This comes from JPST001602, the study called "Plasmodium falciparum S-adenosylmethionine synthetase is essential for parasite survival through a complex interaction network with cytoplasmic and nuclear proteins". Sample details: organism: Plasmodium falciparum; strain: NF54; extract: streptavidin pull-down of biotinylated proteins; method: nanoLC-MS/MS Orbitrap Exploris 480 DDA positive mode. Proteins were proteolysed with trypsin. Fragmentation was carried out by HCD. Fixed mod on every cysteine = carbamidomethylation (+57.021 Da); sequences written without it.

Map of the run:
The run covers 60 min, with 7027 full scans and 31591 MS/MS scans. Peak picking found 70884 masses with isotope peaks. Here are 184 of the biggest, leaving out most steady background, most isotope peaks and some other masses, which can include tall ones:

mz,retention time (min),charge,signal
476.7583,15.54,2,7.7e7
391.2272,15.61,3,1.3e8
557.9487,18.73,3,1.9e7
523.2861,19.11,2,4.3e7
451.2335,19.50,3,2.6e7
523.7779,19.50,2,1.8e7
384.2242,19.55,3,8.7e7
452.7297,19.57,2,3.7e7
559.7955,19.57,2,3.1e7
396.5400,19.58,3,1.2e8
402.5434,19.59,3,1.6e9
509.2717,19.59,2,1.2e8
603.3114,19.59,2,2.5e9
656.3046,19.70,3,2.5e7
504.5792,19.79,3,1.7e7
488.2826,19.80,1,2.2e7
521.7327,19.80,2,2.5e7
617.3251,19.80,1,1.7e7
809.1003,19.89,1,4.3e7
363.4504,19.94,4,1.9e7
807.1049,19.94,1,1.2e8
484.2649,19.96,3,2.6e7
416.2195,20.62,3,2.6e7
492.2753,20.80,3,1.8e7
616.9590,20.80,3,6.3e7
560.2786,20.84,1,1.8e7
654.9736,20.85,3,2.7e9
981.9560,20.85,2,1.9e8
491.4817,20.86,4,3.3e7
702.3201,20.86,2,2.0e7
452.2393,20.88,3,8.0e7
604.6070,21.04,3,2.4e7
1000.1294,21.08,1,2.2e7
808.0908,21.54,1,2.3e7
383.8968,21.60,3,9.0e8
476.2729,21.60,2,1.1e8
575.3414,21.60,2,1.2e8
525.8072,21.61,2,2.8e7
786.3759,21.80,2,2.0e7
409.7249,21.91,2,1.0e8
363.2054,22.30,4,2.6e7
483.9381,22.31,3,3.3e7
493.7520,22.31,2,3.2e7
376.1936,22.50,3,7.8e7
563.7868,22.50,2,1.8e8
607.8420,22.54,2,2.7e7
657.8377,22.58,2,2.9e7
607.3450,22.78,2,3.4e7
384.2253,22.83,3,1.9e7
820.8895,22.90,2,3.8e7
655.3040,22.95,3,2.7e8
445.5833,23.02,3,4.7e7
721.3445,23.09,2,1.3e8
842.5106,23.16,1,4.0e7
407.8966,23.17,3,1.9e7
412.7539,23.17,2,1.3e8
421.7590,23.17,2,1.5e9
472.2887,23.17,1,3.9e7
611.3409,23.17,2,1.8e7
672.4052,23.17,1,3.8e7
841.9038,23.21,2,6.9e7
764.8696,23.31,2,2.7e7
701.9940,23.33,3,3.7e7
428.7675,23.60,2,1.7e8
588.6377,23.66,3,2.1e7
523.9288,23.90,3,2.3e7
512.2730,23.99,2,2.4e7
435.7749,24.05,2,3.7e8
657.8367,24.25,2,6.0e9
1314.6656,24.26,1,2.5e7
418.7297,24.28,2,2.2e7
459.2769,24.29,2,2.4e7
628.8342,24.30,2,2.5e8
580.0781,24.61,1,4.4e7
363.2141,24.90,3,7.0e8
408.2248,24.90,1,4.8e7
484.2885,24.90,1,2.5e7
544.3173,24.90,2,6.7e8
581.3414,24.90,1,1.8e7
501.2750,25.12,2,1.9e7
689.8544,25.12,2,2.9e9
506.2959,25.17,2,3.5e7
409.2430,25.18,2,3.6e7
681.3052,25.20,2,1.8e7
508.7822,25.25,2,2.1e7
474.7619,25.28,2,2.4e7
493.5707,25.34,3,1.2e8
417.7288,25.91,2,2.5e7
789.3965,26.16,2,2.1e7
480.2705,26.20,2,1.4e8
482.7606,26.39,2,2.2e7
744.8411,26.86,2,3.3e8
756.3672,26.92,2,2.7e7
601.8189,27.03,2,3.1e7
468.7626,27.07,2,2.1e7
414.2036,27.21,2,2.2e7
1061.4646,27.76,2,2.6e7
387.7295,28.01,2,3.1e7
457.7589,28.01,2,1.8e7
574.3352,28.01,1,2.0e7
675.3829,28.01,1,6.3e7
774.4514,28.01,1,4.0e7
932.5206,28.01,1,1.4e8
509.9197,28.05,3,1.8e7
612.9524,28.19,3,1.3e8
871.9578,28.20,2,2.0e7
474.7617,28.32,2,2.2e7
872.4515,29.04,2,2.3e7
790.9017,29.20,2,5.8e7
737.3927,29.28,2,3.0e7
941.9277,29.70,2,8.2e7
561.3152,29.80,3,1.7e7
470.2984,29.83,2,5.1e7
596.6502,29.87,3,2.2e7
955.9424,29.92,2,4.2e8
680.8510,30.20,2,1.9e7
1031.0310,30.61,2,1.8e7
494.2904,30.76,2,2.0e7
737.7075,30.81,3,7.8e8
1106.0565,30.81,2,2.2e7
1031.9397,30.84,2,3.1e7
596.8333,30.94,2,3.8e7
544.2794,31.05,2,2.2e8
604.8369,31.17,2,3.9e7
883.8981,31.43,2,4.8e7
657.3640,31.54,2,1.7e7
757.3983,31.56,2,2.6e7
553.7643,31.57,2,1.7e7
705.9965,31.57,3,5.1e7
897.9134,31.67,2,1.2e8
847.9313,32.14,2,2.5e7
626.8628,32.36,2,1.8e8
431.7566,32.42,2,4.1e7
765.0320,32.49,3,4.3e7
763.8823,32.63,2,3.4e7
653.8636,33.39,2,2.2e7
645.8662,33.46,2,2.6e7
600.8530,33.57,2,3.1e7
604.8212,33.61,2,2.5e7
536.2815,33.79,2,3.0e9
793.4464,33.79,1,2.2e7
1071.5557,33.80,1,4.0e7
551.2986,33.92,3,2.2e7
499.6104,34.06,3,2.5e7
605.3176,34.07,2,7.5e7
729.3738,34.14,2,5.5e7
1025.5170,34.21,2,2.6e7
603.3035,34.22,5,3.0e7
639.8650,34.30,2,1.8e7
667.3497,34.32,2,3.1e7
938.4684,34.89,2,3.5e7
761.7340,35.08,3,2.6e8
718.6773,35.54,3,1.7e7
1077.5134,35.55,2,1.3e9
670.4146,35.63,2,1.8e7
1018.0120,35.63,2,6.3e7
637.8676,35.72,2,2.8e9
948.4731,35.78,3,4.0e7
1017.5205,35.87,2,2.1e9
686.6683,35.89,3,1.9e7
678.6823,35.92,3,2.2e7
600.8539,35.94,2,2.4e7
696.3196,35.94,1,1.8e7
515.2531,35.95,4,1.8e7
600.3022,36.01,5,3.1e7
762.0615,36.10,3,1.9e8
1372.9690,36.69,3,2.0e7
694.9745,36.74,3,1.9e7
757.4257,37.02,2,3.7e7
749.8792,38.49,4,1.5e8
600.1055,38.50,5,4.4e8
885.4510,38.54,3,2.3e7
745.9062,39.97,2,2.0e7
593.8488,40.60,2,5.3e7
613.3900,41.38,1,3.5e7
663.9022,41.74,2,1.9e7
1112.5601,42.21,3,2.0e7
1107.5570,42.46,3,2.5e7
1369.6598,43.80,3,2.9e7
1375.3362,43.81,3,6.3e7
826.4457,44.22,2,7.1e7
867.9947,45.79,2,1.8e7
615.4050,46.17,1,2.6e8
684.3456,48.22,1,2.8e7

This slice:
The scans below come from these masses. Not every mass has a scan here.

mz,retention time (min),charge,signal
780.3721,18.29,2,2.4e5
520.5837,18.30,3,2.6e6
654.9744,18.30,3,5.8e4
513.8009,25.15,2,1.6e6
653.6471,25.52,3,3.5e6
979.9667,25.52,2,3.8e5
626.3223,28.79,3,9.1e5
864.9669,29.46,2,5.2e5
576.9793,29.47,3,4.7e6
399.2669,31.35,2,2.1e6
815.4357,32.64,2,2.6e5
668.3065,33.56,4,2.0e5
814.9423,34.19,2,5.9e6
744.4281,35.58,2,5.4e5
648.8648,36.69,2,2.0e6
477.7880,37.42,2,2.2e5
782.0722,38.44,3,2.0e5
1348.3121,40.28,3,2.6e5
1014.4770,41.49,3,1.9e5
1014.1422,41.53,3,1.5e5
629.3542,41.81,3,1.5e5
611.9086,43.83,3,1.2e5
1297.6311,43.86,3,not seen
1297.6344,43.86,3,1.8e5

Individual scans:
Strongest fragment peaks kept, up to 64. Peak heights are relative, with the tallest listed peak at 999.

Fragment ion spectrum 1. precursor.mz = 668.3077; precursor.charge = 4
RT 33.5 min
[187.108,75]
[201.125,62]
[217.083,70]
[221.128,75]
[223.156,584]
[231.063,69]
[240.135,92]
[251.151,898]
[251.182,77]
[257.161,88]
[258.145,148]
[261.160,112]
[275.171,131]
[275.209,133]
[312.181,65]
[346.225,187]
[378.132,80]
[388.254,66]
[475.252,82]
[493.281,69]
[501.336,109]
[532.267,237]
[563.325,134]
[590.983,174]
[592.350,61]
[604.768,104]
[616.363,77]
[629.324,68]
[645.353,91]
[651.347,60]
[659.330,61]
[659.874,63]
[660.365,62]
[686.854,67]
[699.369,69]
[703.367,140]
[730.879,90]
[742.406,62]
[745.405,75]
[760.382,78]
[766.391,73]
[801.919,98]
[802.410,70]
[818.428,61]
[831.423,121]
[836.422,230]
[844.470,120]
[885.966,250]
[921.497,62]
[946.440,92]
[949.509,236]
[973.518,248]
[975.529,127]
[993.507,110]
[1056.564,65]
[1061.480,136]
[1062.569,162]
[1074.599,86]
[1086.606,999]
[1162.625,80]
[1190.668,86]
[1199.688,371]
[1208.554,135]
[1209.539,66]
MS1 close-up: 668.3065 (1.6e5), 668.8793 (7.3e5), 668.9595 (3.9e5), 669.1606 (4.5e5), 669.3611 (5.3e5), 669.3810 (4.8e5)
Best candidate: ESNKPISETFDDVFDDADIGYHR
Match confidence: 90%
Fragment assignments:
217.083	b(2)
312.181	y(2)
475.252	y(3)
532.267	y(4)
604.768	y(10)(2+)
645.353	y(5)
651.347	b(6)-18
760.382	y(6)
831.423	y(7)
946.440	y(8)
1061.480	y(9)
1208.554	y(10)
Probably co-isolated: HLLEVEDLLQK/2 at m/z 668.88, with b(2) 251.151, b(4) 493.281, b(5) 592.350, b(7) 836.422, b(8) 949.509

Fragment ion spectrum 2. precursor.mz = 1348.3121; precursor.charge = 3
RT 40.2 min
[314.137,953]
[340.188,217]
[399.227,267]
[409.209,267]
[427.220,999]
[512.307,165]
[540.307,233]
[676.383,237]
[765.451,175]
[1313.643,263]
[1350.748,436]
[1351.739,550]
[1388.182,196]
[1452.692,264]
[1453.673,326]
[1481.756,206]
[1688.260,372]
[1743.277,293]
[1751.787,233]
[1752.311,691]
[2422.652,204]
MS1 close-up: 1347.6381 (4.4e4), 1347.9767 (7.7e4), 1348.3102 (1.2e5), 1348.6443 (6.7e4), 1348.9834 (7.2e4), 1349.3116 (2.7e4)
Best candidate: unidentified

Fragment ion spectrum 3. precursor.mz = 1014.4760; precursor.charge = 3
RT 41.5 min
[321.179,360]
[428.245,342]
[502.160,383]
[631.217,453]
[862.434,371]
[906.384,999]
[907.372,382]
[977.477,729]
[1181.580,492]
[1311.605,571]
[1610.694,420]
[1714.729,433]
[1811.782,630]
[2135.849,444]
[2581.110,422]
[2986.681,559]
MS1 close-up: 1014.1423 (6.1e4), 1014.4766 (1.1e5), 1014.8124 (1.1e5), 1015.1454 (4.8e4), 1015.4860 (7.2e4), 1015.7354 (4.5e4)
Best candidate: LMSIELDSLNIPDCEEGFDAEVELSSK with an M+1 precursor
Match confidence: 60%
Fragment assignments:
321.179	y(3)
1181.580	y(11)
1714.729	y(15)
1811.782	y(16)

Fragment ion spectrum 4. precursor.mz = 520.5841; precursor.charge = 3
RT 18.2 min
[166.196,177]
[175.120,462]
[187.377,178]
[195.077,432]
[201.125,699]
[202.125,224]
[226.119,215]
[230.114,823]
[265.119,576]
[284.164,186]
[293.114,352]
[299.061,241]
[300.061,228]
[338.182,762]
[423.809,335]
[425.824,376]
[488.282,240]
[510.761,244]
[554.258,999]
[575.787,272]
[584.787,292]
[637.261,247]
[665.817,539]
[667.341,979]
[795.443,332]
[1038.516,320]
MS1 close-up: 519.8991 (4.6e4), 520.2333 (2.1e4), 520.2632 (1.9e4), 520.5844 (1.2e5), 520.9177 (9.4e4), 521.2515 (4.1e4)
Best candidate: TQYEENKLSEYR
Match confidence: 99%
Fragment assignments:
175.120	y(1)
201.125	internal LS
230.114	b(2)
265.119	internal YE-28
293.114	internal YE
338.182	y(2)
510.761	y(8)-18(2+)
554.258	y(4)
665.817	y(10)(2+)
667.341	y(5)
795.443	y(6)
1038.516	y(8)

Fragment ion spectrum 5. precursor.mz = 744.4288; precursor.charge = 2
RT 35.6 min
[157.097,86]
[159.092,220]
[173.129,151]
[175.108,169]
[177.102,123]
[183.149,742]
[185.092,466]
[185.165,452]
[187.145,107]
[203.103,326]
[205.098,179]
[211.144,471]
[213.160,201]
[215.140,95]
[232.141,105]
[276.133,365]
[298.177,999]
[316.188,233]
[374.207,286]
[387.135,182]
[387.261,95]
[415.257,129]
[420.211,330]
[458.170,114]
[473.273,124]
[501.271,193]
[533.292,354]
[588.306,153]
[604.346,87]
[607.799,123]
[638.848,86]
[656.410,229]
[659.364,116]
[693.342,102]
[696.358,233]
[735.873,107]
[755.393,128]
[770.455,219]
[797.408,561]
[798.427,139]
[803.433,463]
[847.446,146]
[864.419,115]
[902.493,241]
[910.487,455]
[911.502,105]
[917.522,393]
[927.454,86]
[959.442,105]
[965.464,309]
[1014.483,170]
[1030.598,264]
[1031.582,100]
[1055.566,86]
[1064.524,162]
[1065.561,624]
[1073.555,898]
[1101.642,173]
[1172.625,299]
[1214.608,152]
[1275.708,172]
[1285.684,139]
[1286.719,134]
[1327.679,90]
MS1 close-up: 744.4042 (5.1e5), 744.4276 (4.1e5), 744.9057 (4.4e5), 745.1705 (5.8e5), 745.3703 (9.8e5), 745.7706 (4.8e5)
Best candidate: IVPIYVGSIGNDLK
Match confidence: 90%
Fragment assignments:
185.165	a(2)
213.160	b(2)
533.292	y(10)(2+)
659.364	y(6)
803.433	y(8)
902.493	y(9)
1065.561	y(10)
1275.708	y(12)
Probably co-isolated: CPEALFNPTLIGR/2 at m/z 744.39, with y(2) 232.141, b(3) 387.135, b(4) 458.170, y(6) 656.410, y(7) 770.455, y(8) 917.522, y(10) 1101.642

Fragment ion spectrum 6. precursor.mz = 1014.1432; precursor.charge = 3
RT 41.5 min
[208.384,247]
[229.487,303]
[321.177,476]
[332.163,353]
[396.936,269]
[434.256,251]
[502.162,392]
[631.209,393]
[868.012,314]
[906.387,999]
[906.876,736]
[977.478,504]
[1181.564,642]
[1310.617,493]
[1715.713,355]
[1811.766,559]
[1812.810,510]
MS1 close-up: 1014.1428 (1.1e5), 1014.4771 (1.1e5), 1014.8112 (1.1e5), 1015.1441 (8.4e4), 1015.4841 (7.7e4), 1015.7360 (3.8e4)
Best candidate: LMSIELDSLNIPDCEEGFDAEVELSSK
Match confidence: 90%
Fragment assignments:
321.177	y(3)
332.163	b(3)
434.256	y(4)
502.162	internal PDCE
906.387	y(16)(2+)
977.478	y(9)
1181.564	y(11)
1310.617	y(12)
1811.766	y(16)

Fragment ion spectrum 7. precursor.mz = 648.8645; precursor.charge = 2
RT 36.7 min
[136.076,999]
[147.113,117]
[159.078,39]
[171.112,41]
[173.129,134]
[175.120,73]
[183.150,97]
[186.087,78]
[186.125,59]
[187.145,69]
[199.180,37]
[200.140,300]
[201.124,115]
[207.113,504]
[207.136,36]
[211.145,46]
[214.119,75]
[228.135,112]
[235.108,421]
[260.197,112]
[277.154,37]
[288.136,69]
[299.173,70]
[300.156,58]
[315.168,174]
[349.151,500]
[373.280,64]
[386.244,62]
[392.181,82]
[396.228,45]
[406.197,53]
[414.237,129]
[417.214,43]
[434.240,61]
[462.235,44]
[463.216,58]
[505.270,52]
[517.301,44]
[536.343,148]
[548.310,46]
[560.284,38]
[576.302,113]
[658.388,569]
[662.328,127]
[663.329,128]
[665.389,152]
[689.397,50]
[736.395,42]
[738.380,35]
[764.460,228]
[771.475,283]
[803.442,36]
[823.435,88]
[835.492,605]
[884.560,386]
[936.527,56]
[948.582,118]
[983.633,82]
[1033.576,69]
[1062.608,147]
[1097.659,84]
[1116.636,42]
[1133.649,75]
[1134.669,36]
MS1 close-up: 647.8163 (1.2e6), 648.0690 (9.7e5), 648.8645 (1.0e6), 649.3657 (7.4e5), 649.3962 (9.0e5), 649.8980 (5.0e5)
Best candidate: YANIAVEYLLK
Match confidence: 99%
Fragment assignments:
136.076	imm Y
147.113	y(1)
171.112	internal AV
186.087	internal AN
200.140	internal NI-28
207.113	a(2)
228.135	internal NI
235.108	b(2)
260.197	y(2)
277.154	internal YL
299.173	internal ANI
300.156	internal AVE
349.151	b(3)
373.280	y(3)
392.181	internal VEY
406.197	internal EYL
434.240	a(4)
462.235	b(4)
463.216	internal AVEY
536.343	y(4)
665.389	y(5)
764.460	y(6)
835.492	y(7)
948.582	y(8)
1062.608	y(9)
1116.636	y(10)-17
1133.649	y(10)

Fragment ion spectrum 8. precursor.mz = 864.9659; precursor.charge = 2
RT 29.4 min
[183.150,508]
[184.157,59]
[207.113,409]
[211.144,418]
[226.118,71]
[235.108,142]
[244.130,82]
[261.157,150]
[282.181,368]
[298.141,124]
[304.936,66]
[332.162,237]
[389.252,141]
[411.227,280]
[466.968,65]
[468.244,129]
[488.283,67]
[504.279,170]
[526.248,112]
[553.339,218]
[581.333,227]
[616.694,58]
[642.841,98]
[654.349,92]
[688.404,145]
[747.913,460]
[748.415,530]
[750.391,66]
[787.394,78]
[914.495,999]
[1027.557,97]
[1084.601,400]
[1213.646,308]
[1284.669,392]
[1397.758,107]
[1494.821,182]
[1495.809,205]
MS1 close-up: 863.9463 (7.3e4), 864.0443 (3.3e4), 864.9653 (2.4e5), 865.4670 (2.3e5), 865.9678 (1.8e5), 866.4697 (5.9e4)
Best candidate: AYPLAEGLPEAIDKNK
Match confidence: 99%
Fragment assignments:
183.150	internal PL-28
207.113	a(2)
211.144	internal PL
235.108	b(2)
244.130	y(2)-17
261.157	y(2)
282.181	internal PLA
298.141	internal PEA
332.162	b(3)
389.252	y(3)
411.227	internal PLAE
468.244	internal PLAEG
504.279	y(4)
526.248	internal PEAID
581.333	internal PLAEGL
642.841	y(12)(2+)
654.349	internal PEAIDK
688.404	y(6)
747.913	y(14)(2+)
748.415	y(14)(2+) 13C
914.495	y(8)
1084.601	y(10)
1213.646	y(11)
1397.758	y(13)
1494.821	y(14)

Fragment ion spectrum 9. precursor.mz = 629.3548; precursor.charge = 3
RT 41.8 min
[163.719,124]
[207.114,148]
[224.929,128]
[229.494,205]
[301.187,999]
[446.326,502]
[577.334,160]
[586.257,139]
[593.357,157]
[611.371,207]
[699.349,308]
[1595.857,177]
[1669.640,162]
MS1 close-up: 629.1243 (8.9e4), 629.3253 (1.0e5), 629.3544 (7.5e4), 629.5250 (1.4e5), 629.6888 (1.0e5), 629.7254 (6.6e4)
Best candidate: SFDVHIPLTSLVYIPGK
Match confidence: 90%
Fragment assignments:
207.114	a(2)
301.187	y(3)
577.334	y(5)
586.257	b(5)
699.349	b(6)

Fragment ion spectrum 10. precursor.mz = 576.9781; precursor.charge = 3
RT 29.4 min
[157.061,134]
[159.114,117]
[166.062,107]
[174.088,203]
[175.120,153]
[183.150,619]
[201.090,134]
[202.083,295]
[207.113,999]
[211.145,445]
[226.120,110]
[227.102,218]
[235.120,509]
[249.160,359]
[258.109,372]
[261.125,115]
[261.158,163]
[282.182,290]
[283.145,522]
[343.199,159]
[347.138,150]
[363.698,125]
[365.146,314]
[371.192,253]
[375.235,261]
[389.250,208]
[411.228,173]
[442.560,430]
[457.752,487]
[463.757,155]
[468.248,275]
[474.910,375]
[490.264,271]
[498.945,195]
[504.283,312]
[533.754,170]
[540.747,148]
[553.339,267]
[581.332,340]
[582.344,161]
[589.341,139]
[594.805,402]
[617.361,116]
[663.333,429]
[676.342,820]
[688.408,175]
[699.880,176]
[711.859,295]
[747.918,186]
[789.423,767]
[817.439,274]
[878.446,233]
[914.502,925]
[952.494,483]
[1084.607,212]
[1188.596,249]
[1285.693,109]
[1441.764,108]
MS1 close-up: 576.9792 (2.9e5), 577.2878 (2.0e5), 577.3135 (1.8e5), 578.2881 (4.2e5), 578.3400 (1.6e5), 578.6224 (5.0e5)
The same neutral mass as scan 8, at another charge and at about the same time. Recurring here: that scan's y(2), y(3), y(4), y(6), y(8), y(10) and y(14)(2+).
Best candidate: AYPLAEGLPEAIDKNK
Match confidence: 99%
Fragment assignments:
207.113	a(2)
258.109	internal AEG
261.158	y(2)
282.182	internal PLA
371.192	internal LAEG
389.250	y(3)
411.228	internal PLAE
457.752	y(8)(2+)
468.248	internal PLAEG
498.945	y(14)(3+)
504.283	y(4)
581.332	internal PLAEGL
617.361	y(5)
688.408	y(6)
747.918	y(14)(2+)
817.439	y(7)
914.502	y(8)
1084.607	y(10)
Probably co-isolated: NSYLWDTVR/2 at m/z 577.29, with y(1) 175.120, b(2) 202.083, b(3) 365.146, y(3) 375.235, y(4) 490.264, y(5) 676.342, y(7) 952.494

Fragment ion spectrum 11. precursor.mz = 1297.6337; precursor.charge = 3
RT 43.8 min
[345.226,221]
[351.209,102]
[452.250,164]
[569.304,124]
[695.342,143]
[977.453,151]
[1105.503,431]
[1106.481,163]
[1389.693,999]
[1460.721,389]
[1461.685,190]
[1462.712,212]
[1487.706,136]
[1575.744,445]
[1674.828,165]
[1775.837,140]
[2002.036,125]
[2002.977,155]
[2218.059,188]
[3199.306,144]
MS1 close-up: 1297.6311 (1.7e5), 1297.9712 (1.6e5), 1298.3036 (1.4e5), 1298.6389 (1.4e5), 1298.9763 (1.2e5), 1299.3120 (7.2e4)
Best candidate: MPEKAEQYQPLTASVSLQNSLDAPMEDCVISILGR
Match confidence: 90%
Fragment assignments:
345.226	y(3)
695.342	y(12)(2+)
977.453	b(8)
1105.503	b(9)
1389.693	y(12)
1460.721	y(13)
1487.706	b(13)
1575.744	y(14)
1775.837	y(16)
2218.059	y(20)

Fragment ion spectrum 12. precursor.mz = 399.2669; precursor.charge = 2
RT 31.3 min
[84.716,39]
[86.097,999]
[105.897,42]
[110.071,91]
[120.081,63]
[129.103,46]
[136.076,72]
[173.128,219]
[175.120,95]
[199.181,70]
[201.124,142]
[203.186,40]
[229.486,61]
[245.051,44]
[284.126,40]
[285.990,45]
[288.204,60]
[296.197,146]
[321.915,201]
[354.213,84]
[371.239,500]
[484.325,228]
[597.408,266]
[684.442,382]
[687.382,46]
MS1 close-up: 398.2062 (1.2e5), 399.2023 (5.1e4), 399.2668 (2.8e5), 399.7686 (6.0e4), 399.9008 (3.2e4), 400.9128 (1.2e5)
Best candidate: LSLIPVR
Match confidence: 99%
Fragment assignments:
86.097	imm L/I
173.128	a(2)
175.120	y(1)
201.124	b(2)
296.197	b(3)-18
354.213	y(3)-17
371.239	y(3)
484.325	y(4)
597.408	y(5)
684.442	y(6)

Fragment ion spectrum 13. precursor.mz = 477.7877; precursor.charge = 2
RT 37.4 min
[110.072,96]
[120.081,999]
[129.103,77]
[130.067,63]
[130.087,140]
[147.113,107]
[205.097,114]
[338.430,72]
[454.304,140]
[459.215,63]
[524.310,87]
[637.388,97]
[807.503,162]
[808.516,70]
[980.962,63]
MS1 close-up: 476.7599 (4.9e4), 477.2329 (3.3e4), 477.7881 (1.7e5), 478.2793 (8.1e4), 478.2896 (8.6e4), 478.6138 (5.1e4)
Best candidate: FGLLTYLK
Match confidence: 99%
Fragment assignments:
120.081	imm F
129.103	y(1)-18
130.087	y(1)-17
147.113	y(1)
205.097	b(2)
524.310	y(4)
637.388	y(5)
807.503	y(7)

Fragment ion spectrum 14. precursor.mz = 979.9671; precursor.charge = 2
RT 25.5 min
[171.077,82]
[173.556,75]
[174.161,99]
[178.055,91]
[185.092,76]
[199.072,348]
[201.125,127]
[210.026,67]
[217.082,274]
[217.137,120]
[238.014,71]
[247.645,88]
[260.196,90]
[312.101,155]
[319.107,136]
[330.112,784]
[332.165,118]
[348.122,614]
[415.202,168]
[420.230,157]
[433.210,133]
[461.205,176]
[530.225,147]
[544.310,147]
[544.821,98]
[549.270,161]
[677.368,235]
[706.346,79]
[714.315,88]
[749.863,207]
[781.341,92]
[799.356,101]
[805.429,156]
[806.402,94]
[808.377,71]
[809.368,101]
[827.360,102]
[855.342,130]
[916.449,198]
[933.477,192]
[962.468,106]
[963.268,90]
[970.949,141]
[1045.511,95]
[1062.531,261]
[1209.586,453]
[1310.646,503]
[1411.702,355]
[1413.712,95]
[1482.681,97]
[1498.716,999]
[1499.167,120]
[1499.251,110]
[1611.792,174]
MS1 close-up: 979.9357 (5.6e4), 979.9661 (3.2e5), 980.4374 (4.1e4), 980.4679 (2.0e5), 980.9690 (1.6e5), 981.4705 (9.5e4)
Best candidate: ESMISTTFEQQKECLK
Match confidence: 99%
Fragment assignments:
199.072	b(2)-18
201.125	internal IS
217.082	b(2)
260.196	y(2)
330.112	b(3)-18
332.165	internal SMI
348.122	b(3)
420.230	y(3)
433.210	a(4)
461.205	b(4)
530.225	b(5)-18
549.270	y(4)
677.368	y(5)
706.346	y(11)(2+)
749.863	y(12)(2+)
805.429	y(6)
806.402	y(13)(2+)
916.449	y(7)-17
933.477	y(7)
970.949	prec-18(2+)
1045.511	y(8)-17
1062.531	y(8)
1209.586	y(9)
1310.646	y(10)
1411.702	y(11)
1498.716	y(12)
1611.792	y(13)

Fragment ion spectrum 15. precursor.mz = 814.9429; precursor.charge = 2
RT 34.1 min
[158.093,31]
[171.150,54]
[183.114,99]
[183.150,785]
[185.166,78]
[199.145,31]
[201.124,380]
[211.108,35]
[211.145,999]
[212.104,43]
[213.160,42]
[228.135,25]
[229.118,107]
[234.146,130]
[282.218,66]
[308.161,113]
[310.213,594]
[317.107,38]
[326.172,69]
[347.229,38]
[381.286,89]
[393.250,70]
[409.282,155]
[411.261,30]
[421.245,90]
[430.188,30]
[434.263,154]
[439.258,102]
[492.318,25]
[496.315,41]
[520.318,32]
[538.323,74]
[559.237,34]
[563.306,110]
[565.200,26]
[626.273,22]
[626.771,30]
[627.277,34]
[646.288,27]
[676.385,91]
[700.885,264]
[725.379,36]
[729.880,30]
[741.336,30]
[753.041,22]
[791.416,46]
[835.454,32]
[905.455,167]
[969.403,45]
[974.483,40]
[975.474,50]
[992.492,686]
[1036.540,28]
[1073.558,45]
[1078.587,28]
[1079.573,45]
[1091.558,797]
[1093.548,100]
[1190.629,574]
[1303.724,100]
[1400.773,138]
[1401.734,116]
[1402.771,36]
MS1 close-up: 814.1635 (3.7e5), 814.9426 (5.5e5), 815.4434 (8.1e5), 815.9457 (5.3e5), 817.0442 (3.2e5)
Best candidate: EVPLVVSNDIESLSK
Match confidence: 99%
Fragment assignments:
171.150	internal VV-28
183.150	internal PL-28
185.166	internal LV-28
199.145	internal VV
201.124	a(2)
211.108	b(2)-18
211.145	internal PL
213.160	internal LV
229.118	b(2)
234.146	y(2)
308.161	b(3)-18
310.213	internal VPL
317.107	internal SND
326.172	b(3)
347.229	y(3)
409.282	internal VPLV
411.261	a(4)
421.245	b(4)-18
434.263	y(4)
439.258	b(4)
496.315	internal PLVVS
520.318	b(5)-18
538.323	b(5)
563.306	y(5)
676.385	y(6)
700.885	y(13)(2+)
791.416	y(7)
905.455	y(8)
974.483	y(9)-18
975.474	y(9)-17
992.492	y(9)
1073.558	y(10)-18
1091.558	y(10)
1190.629	y(11)
1303.724	y(12)
1400.773	y(13)

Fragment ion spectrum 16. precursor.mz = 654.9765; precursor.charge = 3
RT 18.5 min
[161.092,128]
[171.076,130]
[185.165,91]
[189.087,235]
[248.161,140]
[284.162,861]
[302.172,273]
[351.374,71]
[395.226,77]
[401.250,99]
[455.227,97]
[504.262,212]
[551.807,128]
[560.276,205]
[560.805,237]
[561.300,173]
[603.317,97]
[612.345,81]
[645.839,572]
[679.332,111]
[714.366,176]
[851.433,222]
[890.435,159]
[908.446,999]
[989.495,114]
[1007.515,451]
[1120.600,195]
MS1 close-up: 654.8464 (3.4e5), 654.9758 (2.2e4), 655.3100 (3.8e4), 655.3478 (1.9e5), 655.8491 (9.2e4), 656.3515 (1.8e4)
Best candidate: none found

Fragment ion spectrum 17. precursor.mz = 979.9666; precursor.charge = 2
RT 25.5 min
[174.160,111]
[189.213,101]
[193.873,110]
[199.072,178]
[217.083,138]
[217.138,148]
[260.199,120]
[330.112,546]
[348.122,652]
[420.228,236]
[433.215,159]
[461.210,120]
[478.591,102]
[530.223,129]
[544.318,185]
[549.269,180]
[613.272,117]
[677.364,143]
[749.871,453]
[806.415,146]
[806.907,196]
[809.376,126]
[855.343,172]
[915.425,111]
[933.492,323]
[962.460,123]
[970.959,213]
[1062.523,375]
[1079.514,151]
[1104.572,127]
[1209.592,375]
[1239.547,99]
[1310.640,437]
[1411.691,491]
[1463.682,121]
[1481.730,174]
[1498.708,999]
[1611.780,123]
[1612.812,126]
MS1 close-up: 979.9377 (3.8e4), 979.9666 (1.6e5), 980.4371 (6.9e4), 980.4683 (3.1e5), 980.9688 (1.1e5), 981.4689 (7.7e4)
The same precursor as scan 14 and at about the same time. Shared peaks include scan 14's y(8), y(9), y(10), y(11), y(12), y(12)(2+), y(13) and y(13)(2+).
Best candidate: ESMISTTFEQQKECLK
Match confidence: 99%
Fragment assignments:
199.072	b(2)-18
217.083	b(2)
260.199	y(2)
330.112	b(3)-18
348.122	b(3)
420.228	y(3)
433.215	a(4)
461.210	b(4)
530.223	b(5)-18
549.269	y(4)
677.364	y(5)
749.871	y(12)(2+)
806.415	y(13)(2+)
915.425	y(15)(2+)
933.492	y(7)
970.959	prec-18(2+)
1062.523	y(8)
1209.592	y(9)
1310.640	y(10)
1411.691	y(11)
1498.708	y(12)
1611.780	y(13)

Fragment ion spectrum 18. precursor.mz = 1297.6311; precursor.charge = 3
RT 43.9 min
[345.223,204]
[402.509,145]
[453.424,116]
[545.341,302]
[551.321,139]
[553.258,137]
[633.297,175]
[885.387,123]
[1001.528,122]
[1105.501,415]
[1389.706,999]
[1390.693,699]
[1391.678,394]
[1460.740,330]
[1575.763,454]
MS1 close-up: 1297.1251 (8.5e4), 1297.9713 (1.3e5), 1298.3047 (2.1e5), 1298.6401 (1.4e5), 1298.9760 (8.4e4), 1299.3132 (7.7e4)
The same precursor as scan 11 and at about the same time. Shared peaks include that scan's b(9), y(3), y(12), y(13) and y(14).
Best candidate: MPEKAEQYQPLTASVSLQNSLDAPMEDCVISILGR
Match confidence: 60%
Fragment assignments:
345.223	y(3)
545.341	y(5)
553.258	b(9)(2+)
1001.528	b(18)(2+)
1105.501	b(9)
1389.706	y(12)
1460.740	y(13)
1575.763	y(14)

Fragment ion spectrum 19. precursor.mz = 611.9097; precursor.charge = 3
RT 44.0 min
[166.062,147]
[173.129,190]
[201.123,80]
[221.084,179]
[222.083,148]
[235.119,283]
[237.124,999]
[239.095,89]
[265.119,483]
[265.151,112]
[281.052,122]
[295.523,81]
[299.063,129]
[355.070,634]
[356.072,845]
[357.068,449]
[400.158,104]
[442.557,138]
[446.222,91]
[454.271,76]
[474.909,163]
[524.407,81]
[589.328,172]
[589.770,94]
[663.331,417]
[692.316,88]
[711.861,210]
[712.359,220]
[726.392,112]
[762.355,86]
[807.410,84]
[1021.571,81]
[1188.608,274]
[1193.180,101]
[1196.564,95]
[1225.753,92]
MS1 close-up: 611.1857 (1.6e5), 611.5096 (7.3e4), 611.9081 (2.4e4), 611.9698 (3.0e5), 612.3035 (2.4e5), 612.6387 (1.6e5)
Best candidate: none found

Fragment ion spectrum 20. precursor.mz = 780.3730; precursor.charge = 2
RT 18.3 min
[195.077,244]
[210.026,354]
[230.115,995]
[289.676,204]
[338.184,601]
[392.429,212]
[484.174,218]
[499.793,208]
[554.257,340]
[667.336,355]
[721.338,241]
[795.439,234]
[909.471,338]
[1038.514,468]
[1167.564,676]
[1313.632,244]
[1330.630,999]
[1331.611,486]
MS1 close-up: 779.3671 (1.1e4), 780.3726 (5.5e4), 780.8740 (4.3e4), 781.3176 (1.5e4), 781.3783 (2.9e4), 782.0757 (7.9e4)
Same neutral mass as scan 4, in a different charge state and at about the same time. Shared peaks include that scan's b(2), y(2), y(4), y(5), y(6) and y(8).
Best candidate: TQYEENKLSEYR
Match confidence: 99%
Fragment assignments:
230.115	b(2)
338.184	y(2)
554.257	y(4)
667.336	y(5)
721.338	y(11)-17(2+)
795.439	y(6)
909.471	y(7)
1038.514	y(8)
1167.564	y(9)
1330.630	y(10)

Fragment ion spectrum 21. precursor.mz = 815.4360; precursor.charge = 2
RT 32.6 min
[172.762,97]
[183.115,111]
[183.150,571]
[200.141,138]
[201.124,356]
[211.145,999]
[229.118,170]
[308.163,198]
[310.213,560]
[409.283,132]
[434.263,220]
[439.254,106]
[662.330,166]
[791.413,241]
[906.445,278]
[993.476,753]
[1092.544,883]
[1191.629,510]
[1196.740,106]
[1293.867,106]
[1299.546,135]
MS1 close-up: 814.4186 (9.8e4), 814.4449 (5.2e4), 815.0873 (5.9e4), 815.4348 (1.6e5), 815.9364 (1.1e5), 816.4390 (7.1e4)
Relative to scan 15, this peptide measures about 0.99 Da heavier. Recurring here: scan 15's b(2), b(4), y(4) and y(7). Shifted by that mass: scan 15's y(8) to 906.445, y(9) to 993.476, y(10) to 1092.544, y(11) to 1191.629.
Best candidate: EVPLVVSN[+0.9840]DIESLSK
Match confidence: 99%
Fragment assignments:
183.150	internal PL-28
201.124	a(2)
211.145	internal PL
229.118	b(2)
308.163	b(3)-18
310.213	internal VPL
409.283	internal VPLV
434.263	y(4)
439.254	b(4)
791.413	y(7)
906.445	y(8)
993.476	y(9)
1092.544	y(10)
1191.629	y(11)

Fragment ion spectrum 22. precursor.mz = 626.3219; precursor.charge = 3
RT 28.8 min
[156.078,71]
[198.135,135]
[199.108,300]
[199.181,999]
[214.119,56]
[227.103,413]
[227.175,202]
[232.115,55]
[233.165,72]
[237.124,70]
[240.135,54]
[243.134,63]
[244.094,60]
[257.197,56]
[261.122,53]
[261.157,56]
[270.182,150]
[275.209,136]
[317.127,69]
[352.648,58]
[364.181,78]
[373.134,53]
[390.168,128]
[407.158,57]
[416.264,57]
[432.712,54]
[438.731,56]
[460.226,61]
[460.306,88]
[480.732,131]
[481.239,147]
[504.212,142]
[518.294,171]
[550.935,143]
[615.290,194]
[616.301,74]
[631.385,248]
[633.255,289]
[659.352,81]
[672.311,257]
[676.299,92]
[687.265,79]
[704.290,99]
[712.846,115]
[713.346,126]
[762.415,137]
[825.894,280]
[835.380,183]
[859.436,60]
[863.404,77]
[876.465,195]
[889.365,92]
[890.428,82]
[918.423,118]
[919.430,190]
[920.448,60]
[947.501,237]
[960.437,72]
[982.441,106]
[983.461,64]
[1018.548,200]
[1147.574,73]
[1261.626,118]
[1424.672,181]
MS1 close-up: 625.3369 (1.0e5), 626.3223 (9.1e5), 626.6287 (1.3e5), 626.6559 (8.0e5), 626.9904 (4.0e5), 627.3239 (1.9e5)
Best candidate: LIPEYNEAANMLNEKK
Match confidence: 99%
Fragment assignments:
199.108	internal PE-28
199.181	a(2)
227.103	internal PE
227.175	b(2)
244.094	internal NE
257.197	y(2)-18
275.209	y(2)
317.127	internal ANM
390.168	internal PEY
407.158	internal EYN
438.731	y(7)(2+)
504.212	internal PEYN
518.294	y(4)
550.935	y(14)(3+)
631.385	y(5)
633.255	internal PEYNE
704.290	internal PEYNEA
712.846	y(12)(2+)
713.346	b(6)-17
762.415	y(6)
825.894	y(14)(2+)
859.436	b(7)
876.465	y(7)
947.501	y(8)
1018.548	y(9)
1147.574	y(10)
1261.626	y(11)
1424.672	y(12)
Probably co-isolated: GVLFYGPPGCGK/2 at m/z 626.32, with b(3) 270.182, y(6) 615.290, y(7) 672.311, y(8) 835.380, y(9) 982.441

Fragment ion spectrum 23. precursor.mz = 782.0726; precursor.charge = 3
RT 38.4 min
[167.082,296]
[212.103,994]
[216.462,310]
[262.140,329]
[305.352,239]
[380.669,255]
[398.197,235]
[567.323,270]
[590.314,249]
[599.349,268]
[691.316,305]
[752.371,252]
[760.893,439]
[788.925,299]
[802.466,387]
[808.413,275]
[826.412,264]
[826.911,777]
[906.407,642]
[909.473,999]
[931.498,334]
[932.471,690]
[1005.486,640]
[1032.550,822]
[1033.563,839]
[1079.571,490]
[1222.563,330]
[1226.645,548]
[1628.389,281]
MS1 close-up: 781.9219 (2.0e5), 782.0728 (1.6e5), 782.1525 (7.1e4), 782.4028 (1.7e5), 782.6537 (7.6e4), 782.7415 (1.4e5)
Best candidate: RYNEQSQVIGFLGGIDGLYSK
Match confidence: 90%
Fragment assignments:
380.669	b(6)-18(2+)
567.323	y(5)
691.316	b(5)
906.407	b(7)
909.473	y(9)
1005.486	b(8)
1226.645	y(12)

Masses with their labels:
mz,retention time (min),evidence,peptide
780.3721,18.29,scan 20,TQYEENKLSEYR
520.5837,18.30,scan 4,TQYEENKLSEYR
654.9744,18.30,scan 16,no label
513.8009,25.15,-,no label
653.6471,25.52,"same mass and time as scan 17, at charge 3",ESMISTTFEQQKECLK
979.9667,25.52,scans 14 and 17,ESMISTTFEQQKECLK
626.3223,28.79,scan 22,LIPEYNEAANMLNEKK
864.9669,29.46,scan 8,AYPLAEGLPEAIDKNK
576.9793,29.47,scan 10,AYPLAEGLPEAIDKNK
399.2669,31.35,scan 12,LSLIPVR
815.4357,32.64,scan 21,EVPLVVSN[+0.9840]DIESLSK
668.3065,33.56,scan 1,ESNKPISETFDDVFDDADIGYHR
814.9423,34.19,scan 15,EVPLVVSNDIESLSK
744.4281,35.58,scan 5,IVPIYVGSIGNDLK
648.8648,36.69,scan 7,YANIAVEYLLK
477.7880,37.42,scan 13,FGLLTYLK
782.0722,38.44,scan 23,RYNEQSQVIGFLGGIDGLYSK
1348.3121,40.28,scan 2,no label
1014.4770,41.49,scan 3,LMSIELDSLNIPDCEEGFDAEVELSSK with an M+1 precursor (uncertain)
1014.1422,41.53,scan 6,LMSIELDSLNIPDCEEGFDAEVELSSK
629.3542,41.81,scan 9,SFDVHIPLTSLVYIPGK
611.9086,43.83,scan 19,no label
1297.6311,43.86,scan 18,MPEKAEQYQPLTASVSLQNSLDAPMEDCVISILGR (uncertain)
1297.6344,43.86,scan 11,MPEKAEQYQPLTASVSLQNSLDAPMEDCVISILGR